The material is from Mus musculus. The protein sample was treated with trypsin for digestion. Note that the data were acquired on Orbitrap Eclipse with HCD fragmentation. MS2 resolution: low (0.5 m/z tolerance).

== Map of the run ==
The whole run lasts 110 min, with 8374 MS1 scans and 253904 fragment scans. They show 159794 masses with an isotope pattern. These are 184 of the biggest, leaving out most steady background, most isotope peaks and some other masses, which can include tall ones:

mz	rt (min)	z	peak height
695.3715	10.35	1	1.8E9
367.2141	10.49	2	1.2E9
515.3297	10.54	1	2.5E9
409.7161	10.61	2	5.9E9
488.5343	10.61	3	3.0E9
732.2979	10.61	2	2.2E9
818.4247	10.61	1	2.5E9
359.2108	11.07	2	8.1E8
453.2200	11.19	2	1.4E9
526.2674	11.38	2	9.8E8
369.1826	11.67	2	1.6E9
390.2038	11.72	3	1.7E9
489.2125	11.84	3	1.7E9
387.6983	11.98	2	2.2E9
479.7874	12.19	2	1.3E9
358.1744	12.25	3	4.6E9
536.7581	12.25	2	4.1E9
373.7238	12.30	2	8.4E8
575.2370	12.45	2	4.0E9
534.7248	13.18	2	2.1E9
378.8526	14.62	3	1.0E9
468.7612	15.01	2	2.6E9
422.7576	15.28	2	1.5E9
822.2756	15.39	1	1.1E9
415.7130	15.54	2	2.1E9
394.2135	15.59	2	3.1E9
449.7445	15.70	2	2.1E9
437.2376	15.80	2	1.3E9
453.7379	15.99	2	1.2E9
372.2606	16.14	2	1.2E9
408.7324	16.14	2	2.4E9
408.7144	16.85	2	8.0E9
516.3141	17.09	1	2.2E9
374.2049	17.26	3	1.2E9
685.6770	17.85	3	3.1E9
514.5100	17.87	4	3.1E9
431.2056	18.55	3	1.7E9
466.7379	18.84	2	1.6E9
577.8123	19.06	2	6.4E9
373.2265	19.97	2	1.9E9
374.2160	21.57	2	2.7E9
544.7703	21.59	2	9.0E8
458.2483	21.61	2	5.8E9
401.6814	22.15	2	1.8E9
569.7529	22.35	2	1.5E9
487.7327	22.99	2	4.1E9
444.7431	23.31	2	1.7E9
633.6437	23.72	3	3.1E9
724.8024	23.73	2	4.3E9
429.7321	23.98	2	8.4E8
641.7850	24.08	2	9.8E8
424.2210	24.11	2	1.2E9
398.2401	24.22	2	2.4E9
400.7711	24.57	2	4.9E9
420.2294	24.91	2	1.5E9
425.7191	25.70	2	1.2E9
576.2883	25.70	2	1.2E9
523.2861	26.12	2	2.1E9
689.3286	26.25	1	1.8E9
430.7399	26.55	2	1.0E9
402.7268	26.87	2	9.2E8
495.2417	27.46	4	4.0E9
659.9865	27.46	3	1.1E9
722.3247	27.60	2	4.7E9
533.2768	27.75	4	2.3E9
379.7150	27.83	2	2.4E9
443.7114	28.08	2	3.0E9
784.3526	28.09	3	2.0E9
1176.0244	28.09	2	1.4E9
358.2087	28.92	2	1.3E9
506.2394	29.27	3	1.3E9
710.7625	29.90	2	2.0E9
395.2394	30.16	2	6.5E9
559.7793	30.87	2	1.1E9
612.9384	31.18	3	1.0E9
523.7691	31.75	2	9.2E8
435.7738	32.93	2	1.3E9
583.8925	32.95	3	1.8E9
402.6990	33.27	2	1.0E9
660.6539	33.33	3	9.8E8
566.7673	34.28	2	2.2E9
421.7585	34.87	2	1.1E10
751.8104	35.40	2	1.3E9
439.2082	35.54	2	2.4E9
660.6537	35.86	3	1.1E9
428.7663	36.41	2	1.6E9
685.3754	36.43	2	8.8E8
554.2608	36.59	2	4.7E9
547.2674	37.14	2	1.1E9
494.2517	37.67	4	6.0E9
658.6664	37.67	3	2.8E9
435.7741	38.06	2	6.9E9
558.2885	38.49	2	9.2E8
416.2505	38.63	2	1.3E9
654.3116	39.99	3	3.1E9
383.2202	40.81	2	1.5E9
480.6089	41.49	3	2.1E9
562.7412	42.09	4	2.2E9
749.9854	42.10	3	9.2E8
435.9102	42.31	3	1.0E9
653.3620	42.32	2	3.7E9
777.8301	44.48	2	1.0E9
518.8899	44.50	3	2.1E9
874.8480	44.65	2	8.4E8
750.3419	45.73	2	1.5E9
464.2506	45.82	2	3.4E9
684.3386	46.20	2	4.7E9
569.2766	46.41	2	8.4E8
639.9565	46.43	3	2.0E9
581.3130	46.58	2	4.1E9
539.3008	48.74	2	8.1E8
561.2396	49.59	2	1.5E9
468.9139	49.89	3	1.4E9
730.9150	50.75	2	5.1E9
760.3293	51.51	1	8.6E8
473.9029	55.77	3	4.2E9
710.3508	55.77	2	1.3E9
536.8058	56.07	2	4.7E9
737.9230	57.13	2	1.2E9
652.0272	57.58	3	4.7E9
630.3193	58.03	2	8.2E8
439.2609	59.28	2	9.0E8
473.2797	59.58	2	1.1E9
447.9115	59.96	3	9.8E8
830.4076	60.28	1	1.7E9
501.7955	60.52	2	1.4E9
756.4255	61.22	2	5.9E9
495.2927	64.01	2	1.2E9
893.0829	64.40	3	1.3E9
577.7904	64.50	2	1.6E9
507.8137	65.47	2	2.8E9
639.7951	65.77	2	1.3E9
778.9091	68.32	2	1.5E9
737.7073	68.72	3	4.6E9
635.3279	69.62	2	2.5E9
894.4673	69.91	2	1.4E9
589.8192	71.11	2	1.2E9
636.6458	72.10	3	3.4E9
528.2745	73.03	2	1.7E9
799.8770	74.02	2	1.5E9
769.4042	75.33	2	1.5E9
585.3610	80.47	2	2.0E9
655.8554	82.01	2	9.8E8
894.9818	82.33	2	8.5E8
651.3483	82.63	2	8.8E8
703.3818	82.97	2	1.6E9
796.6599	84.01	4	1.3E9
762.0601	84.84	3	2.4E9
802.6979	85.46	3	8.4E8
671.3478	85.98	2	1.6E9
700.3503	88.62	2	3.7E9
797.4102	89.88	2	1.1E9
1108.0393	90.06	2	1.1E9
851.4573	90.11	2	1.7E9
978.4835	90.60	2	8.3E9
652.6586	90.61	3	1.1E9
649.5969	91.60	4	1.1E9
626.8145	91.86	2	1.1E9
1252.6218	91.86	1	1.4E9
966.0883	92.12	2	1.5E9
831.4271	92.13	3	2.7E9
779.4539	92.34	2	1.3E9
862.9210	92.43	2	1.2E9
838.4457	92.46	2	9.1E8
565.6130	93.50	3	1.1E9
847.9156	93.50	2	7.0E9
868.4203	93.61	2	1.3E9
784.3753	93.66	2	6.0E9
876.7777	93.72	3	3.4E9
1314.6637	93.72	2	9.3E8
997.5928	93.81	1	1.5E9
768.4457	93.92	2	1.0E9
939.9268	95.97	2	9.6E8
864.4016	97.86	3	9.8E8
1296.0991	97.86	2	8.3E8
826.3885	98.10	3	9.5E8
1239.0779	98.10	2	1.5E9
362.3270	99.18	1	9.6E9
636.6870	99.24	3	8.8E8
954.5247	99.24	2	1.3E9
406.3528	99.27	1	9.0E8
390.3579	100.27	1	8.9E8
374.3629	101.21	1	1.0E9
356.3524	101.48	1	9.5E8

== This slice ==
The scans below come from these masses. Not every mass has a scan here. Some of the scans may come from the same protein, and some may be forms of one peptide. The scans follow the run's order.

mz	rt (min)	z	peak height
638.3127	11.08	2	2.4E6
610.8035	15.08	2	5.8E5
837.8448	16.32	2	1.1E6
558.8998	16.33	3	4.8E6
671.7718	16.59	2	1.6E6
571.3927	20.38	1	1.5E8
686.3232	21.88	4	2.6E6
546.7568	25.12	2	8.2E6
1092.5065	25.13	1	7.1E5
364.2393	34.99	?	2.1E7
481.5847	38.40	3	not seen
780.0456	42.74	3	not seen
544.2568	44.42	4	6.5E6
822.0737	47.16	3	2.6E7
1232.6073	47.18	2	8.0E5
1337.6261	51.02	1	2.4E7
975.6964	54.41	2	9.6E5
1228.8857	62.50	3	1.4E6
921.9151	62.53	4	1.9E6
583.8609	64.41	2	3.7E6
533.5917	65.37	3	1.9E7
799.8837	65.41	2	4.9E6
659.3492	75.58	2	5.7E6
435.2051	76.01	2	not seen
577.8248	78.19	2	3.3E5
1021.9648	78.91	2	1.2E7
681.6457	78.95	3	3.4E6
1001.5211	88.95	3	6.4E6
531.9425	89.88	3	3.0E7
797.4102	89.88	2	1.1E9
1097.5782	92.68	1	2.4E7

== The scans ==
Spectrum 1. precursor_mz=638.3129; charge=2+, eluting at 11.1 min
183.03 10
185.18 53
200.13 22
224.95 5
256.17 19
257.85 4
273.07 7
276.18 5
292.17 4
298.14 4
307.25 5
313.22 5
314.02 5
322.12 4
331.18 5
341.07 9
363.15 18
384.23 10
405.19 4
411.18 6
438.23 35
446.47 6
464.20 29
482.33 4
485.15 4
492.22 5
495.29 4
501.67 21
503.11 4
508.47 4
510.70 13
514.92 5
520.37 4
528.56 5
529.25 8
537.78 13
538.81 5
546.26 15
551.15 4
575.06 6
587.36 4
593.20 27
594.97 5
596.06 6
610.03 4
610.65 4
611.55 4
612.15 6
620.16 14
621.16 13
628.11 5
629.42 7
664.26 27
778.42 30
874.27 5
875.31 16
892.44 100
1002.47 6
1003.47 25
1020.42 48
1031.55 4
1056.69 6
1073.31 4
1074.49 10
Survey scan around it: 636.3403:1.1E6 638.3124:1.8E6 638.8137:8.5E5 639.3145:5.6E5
Fragment ions: 276.18 y2 +EK, 363.15 y3 +S, 464.20 y4 +T, 593.20 y5 +E, 664.26 y6 +A, 778.42 y7 +N, 892.44 y8 +N, 1020.42 y9 +Q, 510.70 y9++, 546.26 y10++ +A, 185.18 b2 +AL, 256.17 b3 +A, 384.23 b4 +Q, 612.15 b6 +NN, 875.31 y8-NH3, 1002.47 y9-H2O, 1003.47 y9-NH3, 501.67 y9-H2O++, 1074.49 y10-NH3, 629.42 p-H2O++
Best hit: ALAQNNAETSEK - confident

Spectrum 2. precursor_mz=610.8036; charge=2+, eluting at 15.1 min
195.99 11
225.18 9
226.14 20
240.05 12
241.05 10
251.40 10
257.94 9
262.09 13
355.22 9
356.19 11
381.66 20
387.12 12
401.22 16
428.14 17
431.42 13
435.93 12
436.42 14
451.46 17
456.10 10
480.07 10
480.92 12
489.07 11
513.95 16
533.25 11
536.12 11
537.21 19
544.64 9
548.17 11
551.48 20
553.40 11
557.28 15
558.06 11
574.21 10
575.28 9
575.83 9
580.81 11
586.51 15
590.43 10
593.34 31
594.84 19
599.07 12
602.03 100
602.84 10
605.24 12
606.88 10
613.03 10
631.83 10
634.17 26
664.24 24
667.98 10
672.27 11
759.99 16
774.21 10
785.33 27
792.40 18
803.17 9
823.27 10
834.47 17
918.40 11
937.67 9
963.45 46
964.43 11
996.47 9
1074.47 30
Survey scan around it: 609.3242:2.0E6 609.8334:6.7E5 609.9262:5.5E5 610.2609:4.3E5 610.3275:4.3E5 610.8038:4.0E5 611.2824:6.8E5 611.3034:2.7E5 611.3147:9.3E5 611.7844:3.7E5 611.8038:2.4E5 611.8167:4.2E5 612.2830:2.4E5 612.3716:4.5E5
Fragment ions: 262.09 y2 +DK, 664.24 y6, 834.47 y8 +GI, 963.45 y9 +E, 257.94 b2 +KE, 387.12 b3 +E, 557.28 b5 +GI, 785.33 b7 +ID, 1074.47 b10 +SSD, 533.25 y5-H2O, 240.05 b2-H2O, 602.03 p-H2O++, 964.43 y9 M+1
Best hit: KEEGIIDSSDK - confident

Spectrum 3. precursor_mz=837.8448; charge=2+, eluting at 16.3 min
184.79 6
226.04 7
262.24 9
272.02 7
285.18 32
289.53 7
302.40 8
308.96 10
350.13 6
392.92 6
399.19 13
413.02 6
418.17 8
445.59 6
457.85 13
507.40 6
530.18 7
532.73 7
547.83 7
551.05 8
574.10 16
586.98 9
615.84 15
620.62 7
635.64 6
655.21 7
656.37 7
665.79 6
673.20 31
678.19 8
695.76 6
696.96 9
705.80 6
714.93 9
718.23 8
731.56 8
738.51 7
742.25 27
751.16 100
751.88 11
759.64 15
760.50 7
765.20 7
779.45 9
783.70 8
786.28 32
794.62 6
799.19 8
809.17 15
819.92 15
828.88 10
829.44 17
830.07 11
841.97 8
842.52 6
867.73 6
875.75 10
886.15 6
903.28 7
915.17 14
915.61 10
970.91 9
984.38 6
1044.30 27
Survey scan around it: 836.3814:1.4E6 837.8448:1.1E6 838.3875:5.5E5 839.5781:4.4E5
Fragment ions: 262.24 y2 +DK, 399.19 y3 +H, 673.20 y5 +NC[Carbamidomethyl], 786.28 y6 +I, 915.17 y7 +E, 1044.30 y8 +E, 615.84 y10++ +EG, 695.76 y11++ +C[Carbamidomethyl], 759.64 y12++ +Q, 809.17 y13++ +V, 285.18 b3 +GVQ, 574.10 b5 +C[Carbamidomethyl]E, 655.21 y5-H2O, 742.25 b7-H2O, 984.38 b9-H2O, 828.88 p-H2O++
Best hit: GVQC[Carbamidomethyl]EGEEINC[Carbamidomethyl]HDK - confident

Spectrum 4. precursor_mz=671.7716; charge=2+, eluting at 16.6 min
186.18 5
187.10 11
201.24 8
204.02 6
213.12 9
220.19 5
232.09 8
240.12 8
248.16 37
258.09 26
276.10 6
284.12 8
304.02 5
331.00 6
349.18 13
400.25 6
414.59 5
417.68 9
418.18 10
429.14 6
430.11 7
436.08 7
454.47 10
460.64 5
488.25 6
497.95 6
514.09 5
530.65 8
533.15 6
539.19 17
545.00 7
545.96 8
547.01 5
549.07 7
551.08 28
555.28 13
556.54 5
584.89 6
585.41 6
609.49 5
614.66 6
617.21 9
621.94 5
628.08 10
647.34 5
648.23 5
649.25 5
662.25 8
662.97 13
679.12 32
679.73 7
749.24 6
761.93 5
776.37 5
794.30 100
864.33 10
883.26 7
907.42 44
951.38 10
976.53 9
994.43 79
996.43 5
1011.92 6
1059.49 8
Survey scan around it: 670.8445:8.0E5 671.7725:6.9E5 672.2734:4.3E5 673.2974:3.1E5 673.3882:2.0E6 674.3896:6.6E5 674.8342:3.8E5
Fragment ions: 304.02 y2 +ER, 551.08 y4 +SC[Carbamidomethyl], 679.12 y5 +Q, 794.30 y6 +D, 907.42 y7 +L, 454.47 y7++, 994.43 y8 +S, 248.16 b2 +SC[Carbamidomethyl], 349.18 b3 +T, 436.08 b4 +S, 533.15 y4-H2O, 662.25 y5-NH3, 776.37 y6-H2O, 976.53 y8-H2O, 539.19 y9-H2O++, 418.18 b4-H2O, 220.19 a2, 662.97 p-H2O++
Best hit: SC[Carbamidomethyl]TSLDQSC[Carbamidomethyl]ER - confident

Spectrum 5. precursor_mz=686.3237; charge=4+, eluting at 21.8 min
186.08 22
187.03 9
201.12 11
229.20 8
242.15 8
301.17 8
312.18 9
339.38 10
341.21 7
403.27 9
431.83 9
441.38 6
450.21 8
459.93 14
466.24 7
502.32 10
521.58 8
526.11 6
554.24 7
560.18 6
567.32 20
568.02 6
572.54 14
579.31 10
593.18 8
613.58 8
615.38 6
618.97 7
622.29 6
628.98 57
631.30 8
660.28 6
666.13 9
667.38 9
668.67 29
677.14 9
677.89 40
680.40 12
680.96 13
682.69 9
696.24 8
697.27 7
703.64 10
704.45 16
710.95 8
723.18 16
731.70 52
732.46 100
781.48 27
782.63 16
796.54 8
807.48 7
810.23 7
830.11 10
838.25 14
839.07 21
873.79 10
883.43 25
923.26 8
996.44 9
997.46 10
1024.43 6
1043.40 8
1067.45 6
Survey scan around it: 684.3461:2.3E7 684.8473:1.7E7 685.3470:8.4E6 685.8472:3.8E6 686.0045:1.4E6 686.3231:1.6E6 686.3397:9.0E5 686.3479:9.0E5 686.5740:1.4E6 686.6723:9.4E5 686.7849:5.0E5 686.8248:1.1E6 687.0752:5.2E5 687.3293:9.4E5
Fragment ions: 341.21 y3 +HGK, 567.32 y10++, 631.30 y11++ +K, 731.70 y14++ +GSG, 781.48 y15++ +V, 838.25 y16++ +N, 696.24 b6, 810.23 b7 +N, 996.44 b9 +AD, 1067.45 b10 +A, 186.08 y2-H2O, 450.21 b4-H2O, 579.31 b5-H2O, 796.54 b16-H2O++, 312.18 a3
Best hit: EPIQEVNADANVGSGKPGEENEHHGK - probable

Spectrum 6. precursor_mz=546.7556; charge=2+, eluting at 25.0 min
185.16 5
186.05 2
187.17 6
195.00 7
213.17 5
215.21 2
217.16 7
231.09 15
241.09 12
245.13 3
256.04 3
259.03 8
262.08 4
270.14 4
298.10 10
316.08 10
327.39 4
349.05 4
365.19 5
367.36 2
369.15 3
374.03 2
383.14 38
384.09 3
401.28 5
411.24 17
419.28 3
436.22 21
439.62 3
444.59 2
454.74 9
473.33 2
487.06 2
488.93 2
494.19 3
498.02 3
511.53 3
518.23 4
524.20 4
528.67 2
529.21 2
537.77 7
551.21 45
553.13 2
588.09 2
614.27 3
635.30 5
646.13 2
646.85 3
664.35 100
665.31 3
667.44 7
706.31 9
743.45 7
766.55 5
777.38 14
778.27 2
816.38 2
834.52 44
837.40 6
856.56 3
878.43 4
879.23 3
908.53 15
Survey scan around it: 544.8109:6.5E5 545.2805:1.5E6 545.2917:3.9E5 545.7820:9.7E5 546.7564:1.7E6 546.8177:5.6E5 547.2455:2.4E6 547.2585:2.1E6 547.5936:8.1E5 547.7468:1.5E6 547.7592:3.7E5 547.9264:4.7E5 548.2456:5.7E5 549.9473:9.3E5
Against scan 2, the neutral mass is about 128.10 Da lighter. The peaks in common include scan 2's y2, y6 and y8. Shifted by that mass: that scan's b3 to 259.03 (b2 here).
Fragment ions: 262.08 y2 +DK, 436.22 y4 +SS, 551.21 y5 +D, 664.35 y6 +I, 777.38 y7 +I, 834.52 y8 +G, 259.03 b2 +EE, 316.08 b3 +G, 245.13 y2-NH3, 816.38 y8-H2O, 241.09 b2-H2O, 298.10 b3-H2O, 411.24 b4-H2O, 524.20 b5-H2O, 231.09 a2, 401.28 a4, 665.31 y6 M+1, 778.27 y7 M+1
Best hit: EEGIIDSSDK - confident

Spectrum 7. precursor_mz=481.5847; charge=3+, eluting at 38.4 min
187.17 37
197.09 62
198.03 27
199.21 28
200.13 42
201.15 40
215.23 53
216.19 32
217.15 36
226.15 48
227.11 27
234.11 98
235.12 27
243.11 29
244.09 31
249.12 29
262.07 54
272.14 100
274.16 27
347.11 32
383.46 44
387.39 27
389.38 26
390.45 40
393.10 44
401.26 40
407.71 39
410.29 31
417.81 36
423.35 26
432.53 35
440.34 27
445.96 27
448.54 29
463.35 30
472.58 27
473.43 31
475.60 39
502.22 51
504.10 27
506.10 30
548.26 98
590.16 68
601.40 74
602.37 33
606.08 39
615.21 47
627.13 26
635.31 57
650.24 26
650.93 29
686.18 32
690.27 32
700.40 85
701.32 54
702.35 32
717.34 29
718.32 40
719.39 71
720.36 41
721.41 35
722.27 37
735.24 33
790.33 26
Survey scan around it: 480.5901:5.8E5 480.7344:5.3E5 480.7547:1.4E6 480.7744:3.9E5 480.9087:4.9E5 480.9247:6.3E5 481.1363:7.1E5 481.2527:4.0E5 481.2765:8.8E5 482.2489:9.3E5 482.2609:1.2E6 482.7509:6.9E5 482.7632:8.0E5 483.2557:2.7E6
Fragment ions: 272.14 y2 +PR, 401.26 y3 +E, 548.26 y4 +F, 635.31 y5 +S, 722.27 y6 +S, 393.10 b4, 197.09 b4++, 650.24 b7 +ISG, 448.54 b10++ +ASS, 475.60 p-H2O+++
Best hit: ALAHISGASSFEPR - confident

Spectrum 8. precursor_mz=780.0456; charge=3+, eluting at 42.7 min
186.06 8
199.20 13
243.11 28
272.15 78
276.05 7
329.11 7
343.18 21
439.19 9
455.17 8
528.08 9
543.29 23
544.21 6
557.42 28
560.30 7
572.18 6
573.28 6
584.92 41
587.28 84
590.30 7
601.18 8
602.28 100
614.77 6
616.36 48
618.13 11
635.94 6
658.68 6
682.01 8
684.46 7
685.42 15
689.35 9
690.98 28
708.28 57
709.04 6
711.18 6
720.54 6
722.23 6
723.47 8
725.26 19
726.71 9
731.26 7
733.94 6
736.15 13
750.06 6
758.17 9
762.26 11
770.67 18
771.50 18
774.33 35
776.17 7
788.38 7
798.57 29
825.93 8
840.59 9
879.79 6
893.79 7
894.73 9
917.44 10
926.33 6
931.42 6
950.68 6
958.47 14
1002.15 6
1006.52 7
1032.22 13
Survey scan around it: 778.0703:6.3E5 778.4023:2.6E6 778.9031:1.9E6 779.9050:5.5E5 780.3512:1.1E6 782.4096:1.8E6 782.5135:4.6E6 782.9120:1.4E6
Fragment ions: 439.19 y3 +YEK, 689.35 y5 +HI, 788.38 y6 +V, 917.44 y7 +E, 584.92 y9++ +NH, 690.98 y11++ +PN[Deamidated], 770.67 y12++ +C[Carbamidomethyl], 272.15 b2 +DR, 685.42 b6, 343.18 b6++, 798.57 b7 +I, 958.47 b8 +C[Carbamidomethyl], 950.68 b16++, 1032.22 b17++ +Y, 528.08 y8++ or b9++, 774.33 p-H2O+++
Best hit: DRTQIAIC[Carbamidomethyl]PN[Deamidated]NHEVHIYEK - likely / DRTQIAIC[Carbamidomethyl]PNN[Deamidated]HEVHIYEK - unlikely

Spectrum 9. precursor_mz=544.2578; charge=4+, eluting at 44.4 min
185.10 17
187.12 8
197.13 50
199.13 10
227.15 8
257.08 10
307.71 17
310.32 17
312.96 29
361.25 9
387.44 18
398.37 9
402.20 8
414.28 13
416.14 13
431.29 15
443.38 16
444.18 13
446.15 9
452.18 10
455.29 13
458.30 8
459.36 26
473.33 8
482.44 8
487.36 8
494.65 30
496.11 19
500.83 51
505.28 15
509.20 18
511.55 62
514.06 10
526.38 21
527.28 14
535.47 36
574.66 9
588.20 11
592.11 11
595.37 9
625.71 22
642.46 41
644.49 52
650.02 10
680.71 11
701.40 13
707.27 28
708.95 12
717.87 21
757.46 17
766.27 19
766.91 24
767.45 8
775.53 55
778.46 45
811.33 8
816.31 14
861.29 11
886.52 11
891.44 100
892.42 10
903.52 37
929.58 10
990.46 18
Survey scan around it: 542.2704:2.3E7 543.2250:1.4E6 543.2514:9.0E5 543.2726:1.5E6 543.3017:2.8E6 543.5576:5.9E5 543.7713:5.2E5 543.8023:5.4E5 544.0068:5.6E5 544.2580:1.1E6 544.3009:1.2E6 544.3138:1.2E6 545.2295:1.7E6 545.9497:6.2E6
Fragment ions: 496.11 y4, 595.37 y5 +V, 861.29 y7 +HE, 717.87 y12++, 766.27 y13++ +P, 511.55 y13+++, 416.14 b4, 257.08 b5++ +P, 642.46 b6 +E
Best hit: GDRSPEPGQTWTHEVFSSR as its M+1 isotope - confident

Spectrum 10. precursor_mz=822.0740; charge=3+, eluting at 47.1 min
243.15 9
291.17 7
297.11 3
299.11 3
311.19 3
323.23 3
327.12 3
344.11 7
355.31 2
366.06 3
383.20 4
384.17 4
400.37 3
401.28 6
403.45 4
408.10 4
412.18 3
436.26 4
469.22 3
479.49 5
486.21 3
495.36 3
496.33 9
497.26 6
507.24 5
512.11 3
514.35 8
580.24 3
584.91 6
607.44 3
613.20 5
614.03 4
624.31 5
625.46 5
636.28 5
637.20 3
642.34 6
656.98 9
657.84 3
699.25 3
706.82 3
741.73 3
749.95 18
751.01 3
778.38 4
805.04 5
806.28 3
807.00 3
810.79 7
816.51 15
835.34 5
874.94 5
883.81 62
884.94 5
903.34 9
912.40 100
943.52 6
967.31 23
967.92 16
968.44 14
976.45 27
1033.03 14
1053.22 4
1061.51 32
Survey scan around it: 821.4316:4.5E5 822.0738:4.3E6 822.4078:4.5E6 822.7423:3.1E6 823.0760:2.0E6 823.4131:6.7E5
Fragment ions: 291.17 y3 +SGK, 507.24 y5 +SE, 636.28 y6 +E, 943.52 y9 +GHL, 656.98 y13++, 749.95 y15++ +SV, 883.81 y18++ +PGL, 912.40 y19++ +G, 976.45 y20++ +Q, 1061.51 y22++ +GL, 243.15 b3 +GGQ, 344.11 b4 +T, 401.28 b5 +G, 514.35 b6 +L, 642.34 b7 +Q, 327.12 b4-NH3, 383.20 b5-H2O, 384.17 b5-NH3, 496.33 b6-H2O, 624.31 b7-H2O, 967.31 y20-H2O++ or y20-NH3++, 816.51 p-H2O+++
Best hit: GGQTGLQGPGLSVSGPQGHLESESGK - confident

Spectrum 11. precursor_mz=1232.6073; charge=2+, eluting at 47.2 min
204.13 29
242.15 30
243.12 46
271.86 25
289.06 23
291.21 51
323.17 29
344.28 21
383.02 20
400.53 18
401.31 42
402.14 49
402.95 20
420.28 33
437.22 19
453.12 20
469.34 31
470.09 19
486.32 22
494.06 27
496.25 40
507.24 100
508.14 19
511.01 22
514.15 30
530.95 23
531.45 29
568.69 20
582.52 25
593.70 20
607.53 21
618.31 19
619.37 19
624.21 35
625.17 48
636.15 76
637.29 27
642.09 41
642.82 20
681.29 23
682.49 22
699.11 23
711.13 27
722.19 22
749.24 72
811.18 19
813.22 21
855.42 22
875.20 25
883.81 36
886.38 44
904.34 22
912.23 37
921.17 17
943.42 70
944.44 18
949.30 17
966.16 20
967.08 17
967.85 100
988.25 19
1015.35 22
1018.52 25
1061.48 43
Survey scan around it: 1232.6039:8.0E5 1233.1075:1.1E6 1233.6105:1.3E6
Same neutral mass as scan 10, at another charge and at about the same time. The peaks in common include scan 10's b7, y3, y5, y6, y9, y18++, y19++ and y22++.
Fragment ions: 204.13 y2 +GK, 291.21 y3 +S, 420.28 y4 +E, 507.24 y5 +S, 636.15 y6 +E, 749.24 y7 +L, 886.38 y8 +H, 943.42 y9 +G, 883.81 y18++, 912.23 y19++ +G, 1061.48 y22++ +GLQ, 243.12 b3 +GGQ, 344.28 b4 +T, 401.31 b5 +G, 514.15 b6 +L, 642.09 b7 +Q, 618.31 y6-H2O, 383.02 b5-H2O, 496.25 b6-H2O, 624.21 b7-H2O, 681.29 b8-H2O, 486.32 a6, 508.14 y5 M+1, 637.29 y6 M+1, 944.44 y9 M+1
Best hit: GGQTGLQGPGLSVSGPQGHLESESGK - confident

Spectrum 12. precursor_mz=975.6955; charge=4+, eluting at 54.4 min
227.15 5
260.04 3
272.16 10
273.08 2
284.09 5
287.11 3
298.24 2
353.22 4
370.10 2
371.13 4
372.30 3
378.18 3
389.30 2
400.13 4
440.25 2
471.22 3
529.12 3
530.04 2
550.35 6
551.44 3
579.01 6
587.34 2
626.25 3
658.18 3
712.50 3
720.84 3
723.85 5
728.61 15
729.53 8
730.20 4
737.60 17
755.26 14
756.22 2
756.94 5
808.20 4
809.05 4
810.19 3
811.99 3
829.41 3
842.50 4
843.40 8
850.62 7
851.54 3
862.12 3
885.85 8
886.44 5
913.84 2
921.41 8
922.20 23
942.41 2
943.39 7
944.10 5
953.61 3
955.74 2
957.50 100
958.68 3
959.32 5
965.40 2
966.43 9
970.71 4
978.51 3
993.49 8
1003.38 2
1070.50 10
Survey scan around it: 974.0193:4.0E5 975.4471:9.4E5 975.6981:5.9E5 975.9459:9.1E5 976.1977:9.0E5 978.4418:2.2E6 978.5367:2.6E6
Fragment ions: 272.16 y2 +PR, 400.13 y3 +Q, 658.18 y5 +EE, 755.26 y6 +P, 842.50 y7 +S, 993.49 y18++, 626.25 b6, 737.60 b14++, 921.41 b18++, 1070.50 b21++ +APE, 966.43 b29+++, 728.61 y13++ or b14-H2O++, 756.22 y6 M+1
Best hit: GRAELVC[Carbamidomethyl]LSGPHPVPEAAAPEGSC[Carbamidomethyl]PDSGPC[Carbamidomethyl]SPEEQPR as its M+2 isotope - confident

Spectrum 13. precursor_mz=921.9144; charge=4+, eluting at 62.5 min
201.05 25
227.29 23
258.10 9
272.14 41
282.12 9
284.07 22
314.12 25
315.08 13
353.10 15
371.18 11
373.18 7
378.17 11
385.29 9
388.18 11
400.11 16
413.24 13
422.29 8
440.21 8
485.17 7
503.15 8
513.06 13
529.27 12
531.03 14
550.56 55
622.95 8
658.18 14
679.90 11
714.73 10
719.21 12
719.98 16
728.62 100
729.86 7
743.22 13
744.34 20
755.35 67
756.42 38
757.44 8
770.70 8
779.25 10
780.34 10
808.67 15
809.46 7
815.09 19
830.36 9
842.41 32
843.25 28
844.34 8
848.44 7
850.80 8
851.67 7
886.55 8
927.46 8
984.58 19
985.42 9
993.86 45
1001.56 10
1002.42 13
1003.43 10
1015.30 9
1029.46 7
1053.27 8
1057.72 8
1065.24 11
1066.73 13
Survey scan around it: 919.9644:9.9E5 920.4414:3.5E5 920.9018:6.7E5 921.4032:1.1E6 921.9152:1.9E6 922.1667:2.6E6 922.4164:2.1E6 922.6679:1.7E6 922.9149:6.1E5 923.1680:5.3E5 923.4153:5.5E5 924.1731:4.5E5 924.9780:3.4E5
Fragment ions: 272.14 y2 +PR, 400.11 y3 +Q, 529.27 y4 +E, 658.18 y5 +E, 755.35 y6 +P, 842.41 y7 +S, 1002.42 y8 +C[Carbamidomethyl], 550.56 y9++ +P, 728.62 y13++, 993.86 y18++, 201.05 b2 +AE, 314.12 b3 +L, 413.24 b4 +V, 830.36 b8, 927.46 b9 +P, 815.09 b16++, 756.42 y6 M+1, 1003.43 y8 M+1
Best hit: AELVC[Carbamidomethyl]LSGPHPVPEAAAPEGSC[Carbamidomethyl]PDSGPC[Carbamidomethyl]SPEEQPR - confident

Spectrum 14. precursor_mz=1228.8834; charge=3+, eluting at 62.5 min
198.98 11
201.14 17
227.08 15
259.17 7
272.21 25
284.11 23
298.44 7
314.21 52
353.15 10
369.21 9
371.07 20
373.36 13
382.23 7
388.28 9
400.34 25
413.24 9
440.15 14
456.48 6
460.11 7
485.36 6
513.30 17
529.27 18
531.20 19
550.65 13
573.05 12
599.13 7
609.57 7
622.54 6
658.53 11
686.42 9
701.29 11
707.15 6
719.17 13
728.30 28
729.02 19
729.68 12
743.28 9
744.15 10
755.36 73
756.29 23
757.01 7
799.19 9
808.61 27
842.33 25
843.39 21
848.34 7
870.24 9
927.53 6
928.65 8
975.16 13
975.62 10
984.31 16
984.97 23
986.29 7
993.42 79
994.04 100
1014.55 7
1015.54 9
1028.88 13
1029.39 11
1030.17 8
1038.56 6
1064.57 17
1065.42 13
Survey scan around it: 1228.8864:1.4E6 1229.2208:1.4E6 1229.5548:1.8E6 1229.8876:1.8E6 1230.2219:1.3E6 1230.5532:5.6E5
Same neutral mass as scan 13, in a different charge state and at about the same time. Shared peaks include that scan's b9, y2, y3, y4, y6, y7, y13++ and y18++.
Fragment ions: 272.21 y2 +PR, 400.34 y3 +Q, 529.27 y4 +E, 755.36 y6 +PE, 842.33 y7 +S, 622.54 y11++, 728.30 y13++ +PD, 808.61 y14++ +C[Carbamidomethyl], 993.42 y18++, 1028.88 y19++ +A, 201.14 b2 +AE, 314.21 b3 +L, 413.24 b4 +V, 686.42 b6 +C[Carbamidomethyl]L, 927.53 b9 +SGP, 744.15 b14++, 382.23 y3-H2O, 1064.57 b10 or y20++, 756.29 y6 M+1
Best hit: AELVC[Carbamidomethyl]LSGPHPVPEAAAPEGSC[Carbamidomethyl]PDSGPC[Carbamidomethyl]SPEEQPR - confident

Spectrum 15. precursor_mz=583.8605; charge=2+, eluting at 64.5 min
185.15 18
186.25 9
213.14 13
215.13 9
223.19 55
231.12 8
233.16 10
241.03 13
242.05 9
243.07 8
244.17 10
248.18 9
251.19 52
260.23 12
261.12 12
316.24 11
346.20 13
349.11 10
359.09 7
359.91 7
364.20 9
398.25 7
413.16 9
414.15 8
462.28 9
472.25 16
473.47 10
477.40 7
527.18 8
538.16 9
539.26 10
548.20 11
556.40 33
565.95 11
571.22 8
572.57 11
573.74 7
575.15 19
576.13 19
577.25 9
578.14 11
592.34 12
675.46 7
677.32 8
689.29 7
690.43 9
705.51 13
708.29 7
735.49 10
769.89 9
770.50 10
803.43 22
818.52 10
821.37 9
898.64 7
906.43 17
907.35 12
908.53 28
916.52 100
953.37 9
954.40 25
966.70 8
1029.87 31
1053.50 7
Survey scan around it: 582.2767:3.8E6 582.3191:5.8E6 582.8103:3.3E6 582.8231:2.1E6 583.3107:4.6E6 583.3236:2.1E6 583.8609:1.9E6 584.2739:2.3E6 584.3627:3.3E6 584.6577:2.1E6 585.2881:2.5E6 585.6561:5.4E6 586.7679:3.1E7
Fragment ions: 248.18 y2 +TK, 349.11 y3 +T, 462.28 y4 +L, 690.43 y6 +DI, 803.43 y7 +I, 916.52 y8 +I, 1029.87 y9 +I, 251.19 b2 +HI, 364.20 b3 +I, 477.40 b4 +I, 592.34 b5 +D, 705.51 b6 +I, 818.52 b7 +L, 231.12 y2-NH3, 898.64 y8-H2O, 233.16 b2-H2O, 346.20 b3-H2O, 223.19 a2, 677.32 a6
Best hit: HIIIDILTTK - confident

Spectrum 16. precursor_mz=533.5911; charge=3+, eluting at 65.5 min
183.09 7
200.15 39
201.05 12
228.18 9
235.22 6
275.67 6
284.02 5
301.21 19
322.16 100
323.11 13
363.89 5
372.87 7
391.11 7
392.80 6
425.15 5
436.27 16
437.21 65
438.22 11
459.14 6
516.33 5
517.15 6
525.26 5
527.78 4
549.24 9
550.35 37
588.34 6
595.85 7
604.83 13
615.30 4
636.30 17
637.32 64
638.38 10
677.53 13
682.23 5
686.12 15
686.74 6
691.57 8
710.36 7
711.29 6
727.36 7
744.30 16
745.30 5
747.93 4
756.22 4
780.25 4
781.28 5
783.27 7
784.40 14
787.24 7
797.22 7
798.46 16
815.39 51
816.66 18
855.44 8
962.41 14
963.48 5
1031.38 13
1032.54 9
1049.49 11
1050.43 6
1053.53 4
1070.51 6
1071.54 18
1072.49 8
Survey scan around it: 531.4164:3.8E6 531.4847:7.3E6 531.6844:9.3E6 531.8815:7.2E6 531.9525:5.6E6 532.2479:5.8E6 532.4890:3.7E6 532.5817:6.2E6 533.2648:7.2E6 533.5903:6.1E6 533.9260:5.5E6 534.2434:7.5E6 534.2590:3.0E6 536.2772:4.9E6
Fragment ions: 322.16 y2 +FR, 437.21 y3 +N[Deamidated], 550.35 y4 +I, 275.67 y4++, 637.32 y5 +S, 784.40 y6 +F, 392.80 y6++, 855.44 y7 +A, 1071.54 y9 +SE, 604.83 y10++ +H, 686.12 y11++ +Y, 228.18 b2 +NL, 391.11 b3 +Y, 615.30 b5 +HS, 744.30 b6 +E, 372.87 b6++, 815.39 b7 +A, 962.41 b8 +F, 1049.49 b9 +S, 525.26 b9++, 1053.53 y9-H2O, 677.53 y11-H2O++, 200.15 a2, 438.22 y3 M+1, 638.38 y5 M+1, 745.30 b6 M+1, 963.48 b8 M+1, 1050.43 b9 M+1, 1072.49 y9 M+1
Best hit: NLYHSEAFSIN[Deamidated]FR - probable

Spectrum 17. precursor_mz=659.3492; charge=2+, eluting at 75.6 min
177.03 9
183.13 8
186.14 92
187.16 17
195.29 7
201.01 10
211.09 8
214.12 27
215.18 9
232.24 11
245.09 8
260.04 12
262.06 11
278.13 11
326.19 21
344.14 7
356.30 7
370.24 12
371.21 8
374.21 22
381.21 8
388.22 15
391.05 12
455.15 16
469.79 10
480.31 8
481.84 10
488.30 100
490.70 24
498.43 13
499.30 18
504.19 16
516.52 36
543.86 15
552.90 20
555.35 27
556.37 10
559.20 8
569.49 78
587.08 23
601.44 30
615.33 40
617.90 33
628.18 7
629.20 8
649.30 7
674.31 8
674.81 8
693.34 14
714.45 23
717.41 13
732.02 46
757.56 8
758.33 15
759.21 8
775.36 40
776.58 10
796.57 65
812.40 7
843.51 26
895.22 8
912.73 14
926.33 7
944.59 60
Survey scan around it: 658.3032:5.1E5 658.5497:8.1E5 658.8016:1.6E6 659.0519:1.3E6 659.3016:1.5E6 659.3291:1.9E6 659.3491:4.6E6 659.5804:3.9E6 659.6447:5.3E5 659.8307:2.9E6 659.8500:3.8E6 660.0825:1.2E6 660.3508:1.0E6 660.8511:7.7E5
Fragment ions: 278.13 y2 +MK, 488.30 y4 +PI, 601.44 y5 +L, 714.45 y6 +L, 843.51 y7 +E, 944.59 y8 +T, 552.90 y9++ +C[Carbamidomethyl], 214.12 b2 +NV, 374.21 b3 +C[Carbamidomethyl], 717.41 b6 +TEL, 356.30 b3-H2O, 812.40 b7-H2O, 186.14 a2
Best hit: NVC[Carbamidomethyl]TELLPIMK - confident

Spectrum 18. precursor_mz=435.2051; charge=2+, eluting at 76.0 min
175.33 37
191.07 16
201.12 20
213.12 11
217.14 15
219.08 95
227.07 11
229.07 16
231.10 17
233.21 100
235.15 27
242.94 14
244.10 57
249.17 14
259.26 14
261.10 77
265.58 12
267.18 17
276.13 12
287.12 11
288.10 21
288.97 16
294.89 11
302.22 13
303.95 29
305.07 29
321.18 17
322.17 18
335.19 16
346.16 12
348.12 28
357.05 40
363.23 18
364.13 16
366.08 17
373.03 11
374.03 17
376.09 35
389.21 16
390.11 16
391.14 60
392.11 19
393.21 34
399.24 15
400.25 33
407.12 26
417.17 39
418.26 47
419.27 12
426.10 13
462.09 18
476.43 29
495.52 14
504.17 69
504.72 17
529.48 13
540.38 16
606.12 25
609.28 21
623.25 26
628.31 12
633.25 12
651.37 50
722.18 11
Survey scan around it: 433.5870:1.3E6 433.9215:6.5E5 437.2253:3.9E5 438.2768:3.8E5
Fragment ions: 219.08 y2 +AE, 366.08 y3 +F, 609.28 y5 +DQ, 261.10 b2 +FL, 376.09 b3 +D, 504.17 b4 +Q, 651.37 b5 +F, 633.25 b5-H2O, 233.21 a2, 348.12 a3 or y3-H2O, 722.18 y6 or b6, 426.10 p-H2O++
Best hit: FLDQFAE - likely

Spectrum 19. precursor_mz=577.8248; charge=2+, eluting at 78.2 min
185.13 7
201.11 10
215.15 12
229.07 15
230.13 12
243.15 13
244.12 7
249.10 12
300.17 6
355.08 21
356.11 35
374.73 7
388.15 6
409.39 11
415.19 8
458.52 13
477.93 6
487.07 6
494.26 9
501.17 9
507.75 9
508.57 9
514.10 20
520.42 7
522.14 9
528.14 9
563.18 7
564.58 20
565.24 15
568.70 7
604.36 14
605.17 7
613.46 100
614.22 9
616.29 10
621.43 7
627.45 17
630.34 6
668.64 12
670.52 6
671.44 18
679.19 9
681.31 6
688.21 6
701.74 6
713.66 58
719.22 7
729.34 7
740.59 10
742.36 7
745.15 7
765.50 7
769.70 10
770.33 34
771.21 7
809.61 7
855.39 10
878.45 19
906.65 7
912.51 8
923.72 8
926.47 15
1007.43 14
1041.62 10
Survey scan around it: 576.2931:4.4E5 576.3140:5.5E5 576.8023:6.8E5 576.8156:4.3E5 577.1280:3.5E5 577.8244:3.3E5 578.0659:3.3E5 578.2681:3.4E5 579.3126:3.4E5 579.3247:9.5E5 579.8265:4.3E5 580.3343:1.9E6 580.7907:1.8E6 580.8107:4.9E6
Fragment ions: 514.10 y4, 627.45 y5 +I, 740.59 y6 +I, 855.39 y7 +D, 926.47 y8 +A, 1041.62 y9 +D, 229.07 b2 +LD, 300.17 b3 +A, 415.19 b4 +D, 528.14 b5 +I, 201.11 a2
Best hit: LDADIIPELR - probable

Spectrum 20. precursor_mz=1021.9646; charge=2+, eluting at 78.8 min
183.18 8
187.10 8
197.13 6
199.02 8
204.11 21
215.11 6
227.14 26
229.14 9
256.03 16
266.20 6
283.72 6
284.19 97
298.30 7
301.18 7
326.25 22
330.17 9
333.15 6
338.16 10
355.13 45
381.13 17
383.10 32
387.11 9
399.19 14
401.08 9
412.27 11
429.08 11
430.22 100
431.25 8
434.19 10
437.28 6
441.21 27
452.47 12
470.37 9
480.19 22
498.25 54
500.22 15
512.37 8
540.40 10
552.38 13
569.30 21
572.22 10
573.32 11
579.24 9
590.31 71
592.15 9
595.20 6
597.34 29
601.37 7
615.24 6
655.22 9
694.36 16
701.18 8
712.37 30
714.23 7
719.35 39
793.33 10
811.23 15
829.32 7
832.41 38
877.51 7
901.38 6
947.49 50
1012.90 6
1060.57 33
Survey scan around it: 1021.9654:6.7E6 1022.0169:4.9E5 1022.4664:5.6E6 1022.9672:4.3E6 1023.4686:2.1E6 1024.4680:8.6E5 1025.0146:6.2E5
Fragment ions: 204.11 y2 +GK, 333.15 y3 +E, 430.22 y4 +P, 590.31 y5 +C[Carbamidomethyl], 719.35 y6 +E, 832.41 y7 +I, 947.49 y8 +D, 1060.57 y9 +I, 284.19 b3 +GPE, 383.10 b4 +V, 498.25 b5 +D, 597.34 b6 +V, 712.37 b7 +D, 412.27 y4-H2O, 573.32 y5-NH3, 266.20 b3-H2O, 480.19 b5-H2O, 579.24 b6-H2O, 694.36 b7-H2O, 793.33 b8-H2O, 470.37 a5, 569.30 a6, 431.25 y4 M+1
Best hit: GPEVDVDVGDIDIEC[Carbamidomethyl]PEGK - confident

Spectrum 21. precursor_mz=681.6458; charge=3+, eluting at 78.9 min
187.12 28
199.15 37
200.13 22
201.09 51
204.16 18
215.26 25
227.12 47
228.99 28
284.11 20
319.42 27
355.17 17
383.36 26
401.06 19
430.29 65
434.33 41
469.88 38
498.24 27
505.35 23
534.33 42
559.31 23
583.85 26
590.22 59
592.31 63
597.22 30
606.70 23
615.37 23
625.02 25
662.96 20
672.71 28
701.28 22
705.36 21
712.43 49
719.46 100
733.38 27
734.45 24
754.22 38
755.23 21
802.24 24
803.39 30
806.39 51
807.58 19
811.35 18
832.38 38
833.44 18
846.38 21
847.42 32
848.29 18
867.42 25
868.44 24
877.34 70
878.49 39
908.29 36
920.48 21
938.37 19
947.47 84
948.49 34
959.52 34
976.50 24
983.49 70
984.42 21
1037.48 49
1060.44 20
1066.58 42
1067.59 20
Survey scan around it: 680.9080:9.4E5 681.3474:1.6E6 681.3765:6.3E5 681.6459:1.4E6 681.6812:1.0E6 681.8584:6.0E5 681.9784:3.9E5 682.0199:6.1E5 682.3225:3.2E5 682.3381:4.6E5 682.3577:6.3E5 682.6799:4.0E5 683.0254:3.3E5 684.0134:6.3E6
The same neutral mass as scan 20, at another charge and at about the same time. Shared peaks include that scan's b7, y2, y4, y5, y6, y7, y8 and y9.
Fragment ions: 204.16 y2 +GK, 430.29 y4 +PE, 590.22 y5 +C[Carbamidomethyl], 719.46 y6 +E, 832.38 y7 +I, 947.47 y8 +D, 1060.44 y9 +I, 284.11 b3 +GPE, 383.36 b4 +V, 498.24 b5 +D, 597.22 b6 +V, 712.43 b7 +D, 811.35 b8 +V, 983.49 b10 +GD, 606.70 b12++ +ID, 662.96 b13++ +I, 920.48 b17++, 187.12 y2-NH3, 701.28 y6-H2O, 833.44 y7 M+1, 948.49 y8 M+1, 984.42 b10 M+1
Best hit: GPEVDVDVGDIDIEC[Carbamidomethyl]PEGK - confident

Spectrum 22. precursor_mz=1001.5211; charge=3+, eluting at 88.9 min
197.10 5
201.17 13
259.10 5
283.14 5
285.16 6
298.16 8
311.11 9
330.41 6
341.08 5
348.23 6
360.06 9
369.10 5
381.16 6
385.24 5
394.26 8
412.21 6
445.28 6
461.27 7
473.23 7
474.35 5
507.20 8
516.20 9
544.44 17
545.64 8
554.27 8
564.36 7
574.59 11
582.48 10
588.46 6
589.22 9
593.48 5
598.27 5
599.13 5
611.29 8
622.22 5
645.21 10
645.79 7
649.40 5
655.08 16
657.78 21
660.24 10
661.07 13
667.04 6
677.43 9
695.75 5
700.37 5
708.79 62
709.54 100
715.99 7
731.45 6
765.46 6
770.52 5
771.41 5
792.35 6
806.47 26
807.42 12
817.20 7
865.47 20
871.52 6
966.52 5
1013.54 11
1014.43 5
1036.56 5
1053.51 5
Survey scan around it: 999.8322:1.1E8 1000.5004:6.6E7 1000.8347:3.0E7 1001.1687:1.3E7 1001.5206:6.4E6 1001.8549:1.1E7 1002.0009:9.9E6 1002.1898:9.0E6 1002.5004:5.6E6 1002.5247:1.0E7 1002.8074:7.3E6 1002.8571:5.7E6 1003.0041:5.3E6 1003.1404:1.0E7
Fragment ions: 709.54 y6, 806.47 y7 +P, 1036.56 y9 +TE, 708.79 y13++, 765.46 y14++ +L, 201.17 b2 +TV, 516.20 b5 +EEG, 1013.54 b10, 554.27 y10++ or y5-H2O, 807.42 y7 M+1, 1014.43 b10 M+1
Best hit: TVEEGAETPVYLALLPPDATEPHGQLVR - probable

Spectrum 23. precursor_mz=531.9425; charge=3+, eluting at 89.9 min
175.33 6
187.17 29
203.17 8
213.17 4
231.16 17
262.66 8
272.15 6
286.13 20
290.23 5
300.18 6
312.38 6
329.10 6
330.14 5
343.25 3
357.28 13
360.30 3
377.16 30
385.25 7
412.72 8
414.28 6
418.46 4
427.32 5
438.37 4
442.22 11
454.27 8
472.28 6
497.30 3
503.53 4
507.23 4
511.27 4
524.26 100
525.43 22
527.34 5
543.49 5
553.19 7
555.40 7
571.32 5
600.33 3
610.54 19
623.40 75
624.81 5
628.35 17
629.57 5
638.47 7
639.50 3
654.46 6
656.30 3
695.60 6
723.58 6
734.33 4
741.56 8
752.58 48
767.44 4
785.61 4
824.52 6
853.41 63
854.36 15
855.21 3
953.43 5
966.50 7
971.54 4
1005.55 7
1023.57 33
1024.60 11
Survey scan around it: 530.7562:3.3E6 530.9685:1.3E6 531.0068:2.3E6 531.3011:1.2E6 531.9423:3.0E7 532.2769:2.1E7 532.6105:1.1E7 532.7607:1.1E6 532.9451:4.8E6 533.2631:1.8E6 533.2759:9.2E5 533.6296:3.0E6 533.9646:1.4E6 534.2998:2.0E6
Fragment ions: 290.23 y2 +DR, 377.16 y3 +S, 524.26 y4 +F, 262.66 y4++, 623.40 y5 +V, 752.58 y6 +E, 853.41 y7 +T, 427.32 y7++, 966.50 y8 +I, 1023.57 y9 +G, 187.17 b2 +SV, 300.18 b3 +L, 357.28 b4 +G, 472.28 b5 +D, 571.32 b6 +V, 286.13 b6++, 628.35 b7 +G, 741.56 b8 +I, 971.54 b10 +TE, 507.23 y4-NH3, 1005.55 y9-H2O, 610.54 y11-H2O++, 454.27 b5-H2O, 824.52 b9-H2O, 525.43 y4 M+1, 854.36 y7 M+1, 1024.60 y9 M+1
Best hit: SVLGDVGITEVFSDR - confident

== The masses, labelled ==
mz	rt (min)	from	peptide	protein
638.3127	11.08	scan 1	ALAQNNAETSEK	Rap1gds1
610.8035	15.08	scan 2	KEEGIIDSSDK	Eif5
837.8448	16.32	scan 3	GVQC[Carbamidomethyl]EGEEINC[Carbamidomethyl]HDK	Ncapg
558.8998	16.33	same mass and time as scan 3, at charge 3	GVQC[Carbamidomethyl]EGEEINC[Carbamidomethyl]HDK	Ncapg
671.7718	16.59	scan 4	SC[Carbamidomethyl]TSLDQSC[Carbamidomethyl]ER	Plaur
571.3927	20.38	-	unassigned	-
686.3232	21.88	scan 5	EPIQEVNADANVGSGKPGEENEHHGK	Ckap2
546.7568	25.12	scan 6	EEGIIDSSDK	Eif5
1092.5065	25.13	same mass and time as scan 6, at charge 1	EEGIIDSSDK	Eif5
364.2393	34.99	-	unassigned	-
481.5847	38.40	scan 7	ALAHISGASSFEPR	Ddx50
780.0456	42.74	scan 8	DRTQIAIC[Carbamidomethyl]PN[Deamidated]NHEVHIYEK (site uncertain)	Arpc1b
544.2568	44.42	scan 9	GDRSPEPGQTWTHEVFSSR as its M+1 isotope	Ahnak
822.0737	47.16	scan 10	GGQTGLQGPGLSVSGPQGHLESESGK	Ahnak
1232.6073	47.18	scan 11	GGQTGLQGPGLSVSGPQGHLESESGK	Ahnak
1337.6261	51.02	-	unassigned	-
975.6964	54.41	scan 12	GRAELVC[Carbamidomethyl]LSGPHPVPEAAAPEGSC[Carbamidomethyl]PDSGPC[Carbamidomethyl]SPEEQPR as its M+2 isotope	Ovca2
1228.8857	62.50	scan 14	AELVC[Carbamidomethyl]LSGPHPVPEAAAPEGSC[Carbamidomethyl]PDSGPC[Carbamidomethyl]SPEEQPR	Ovca2
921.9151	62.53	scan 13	AELVC[Carbamidomethyl]LSGPHPVPEAAAPEGSC[Carbamidomethyl]PDSGPC[Carbamidomethyl]SPEEQPR	Ovca2
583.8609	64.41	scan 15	HIIIDILTTK	Ckap2
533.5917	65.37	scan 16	NLYHSEAFSIN[Deamidated]FR	SERPINA1 of Bos taurus, a contaminant
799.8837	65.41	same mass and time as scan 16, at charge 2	NLYHSEAFSIN[Deamidated]FR	SERPINA1 of Bos taurus, a contaminant
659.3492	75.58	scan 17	NVC[Carbamidomethyl]TELLPIMK	Cbr3
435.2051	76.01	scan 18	FLDQFAE (uncertain)	Ovca2, if the peptide is right
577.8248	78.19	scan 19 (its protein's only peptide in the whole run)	LDADIIPELR	Zmym1 (rests on one peptide)
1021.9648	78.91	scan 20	GPEVDVDVGDIDIEC[Carbamidomethyl]PEGK	Ahnak
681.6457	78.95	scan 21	GPEVDVDVGDIDIEC[Carbamidomethyl]PEGK	Ahnak
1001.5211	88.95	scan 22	TVEEGAETPVYLALLPPDATEPHGQLVR	Cbr3
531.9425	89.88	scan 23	SVLGDVGITEVFSDR	SERPINA1 of Bos taurus, a contaminant
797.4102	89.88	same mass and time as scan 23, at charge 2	SVLGDVGITEVFSDR	SERPINA1 of Bos taurus, a contaminant
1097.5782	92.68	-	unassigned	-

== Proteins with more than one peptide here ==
- Scans 2 and 6: 2 peptides of Eukaryotic translation initiation factor 5 (Eif5, P59325). These scans cover residues 249-259 of its 429 residues.
- Scans 5 and 15: 2 peptides of Cytoskeleton-associated protein 2 (Ckap2, Q3V1H1). These scans cover residues 489-498 and 517-542 of its 664 residues.
- Scans 9, 10, 11, 20 and 21: 3 peptides of AHNAK nucleoprotein (Ahnak, E9Q616). These scans cover residues 91-109, 1729-1747 and 5403-5428 of its 5656 residues.
- Scans 12, 13 and 14: 2 peptides of Esterase OVCA2 (Ovca2, Q9D7E3). These scans cover residues 35-71 of its 225 residues. Scan 18 may belong here too.
- Scans 16 and 23: 2 peptides of Alpha-1-antiproteinase (SERPINA1, P34955, Bos taurus), a common contaminant. These scans cover residues 158-170 and 323-337 of its 416 residues.
- Scans 17 and 22: 2 peptides of Carbonyl reductase [NADPH] 3 (Cbr3, Q8K354). These scans cover residues 120-130 and 243-270 of its 277 residues.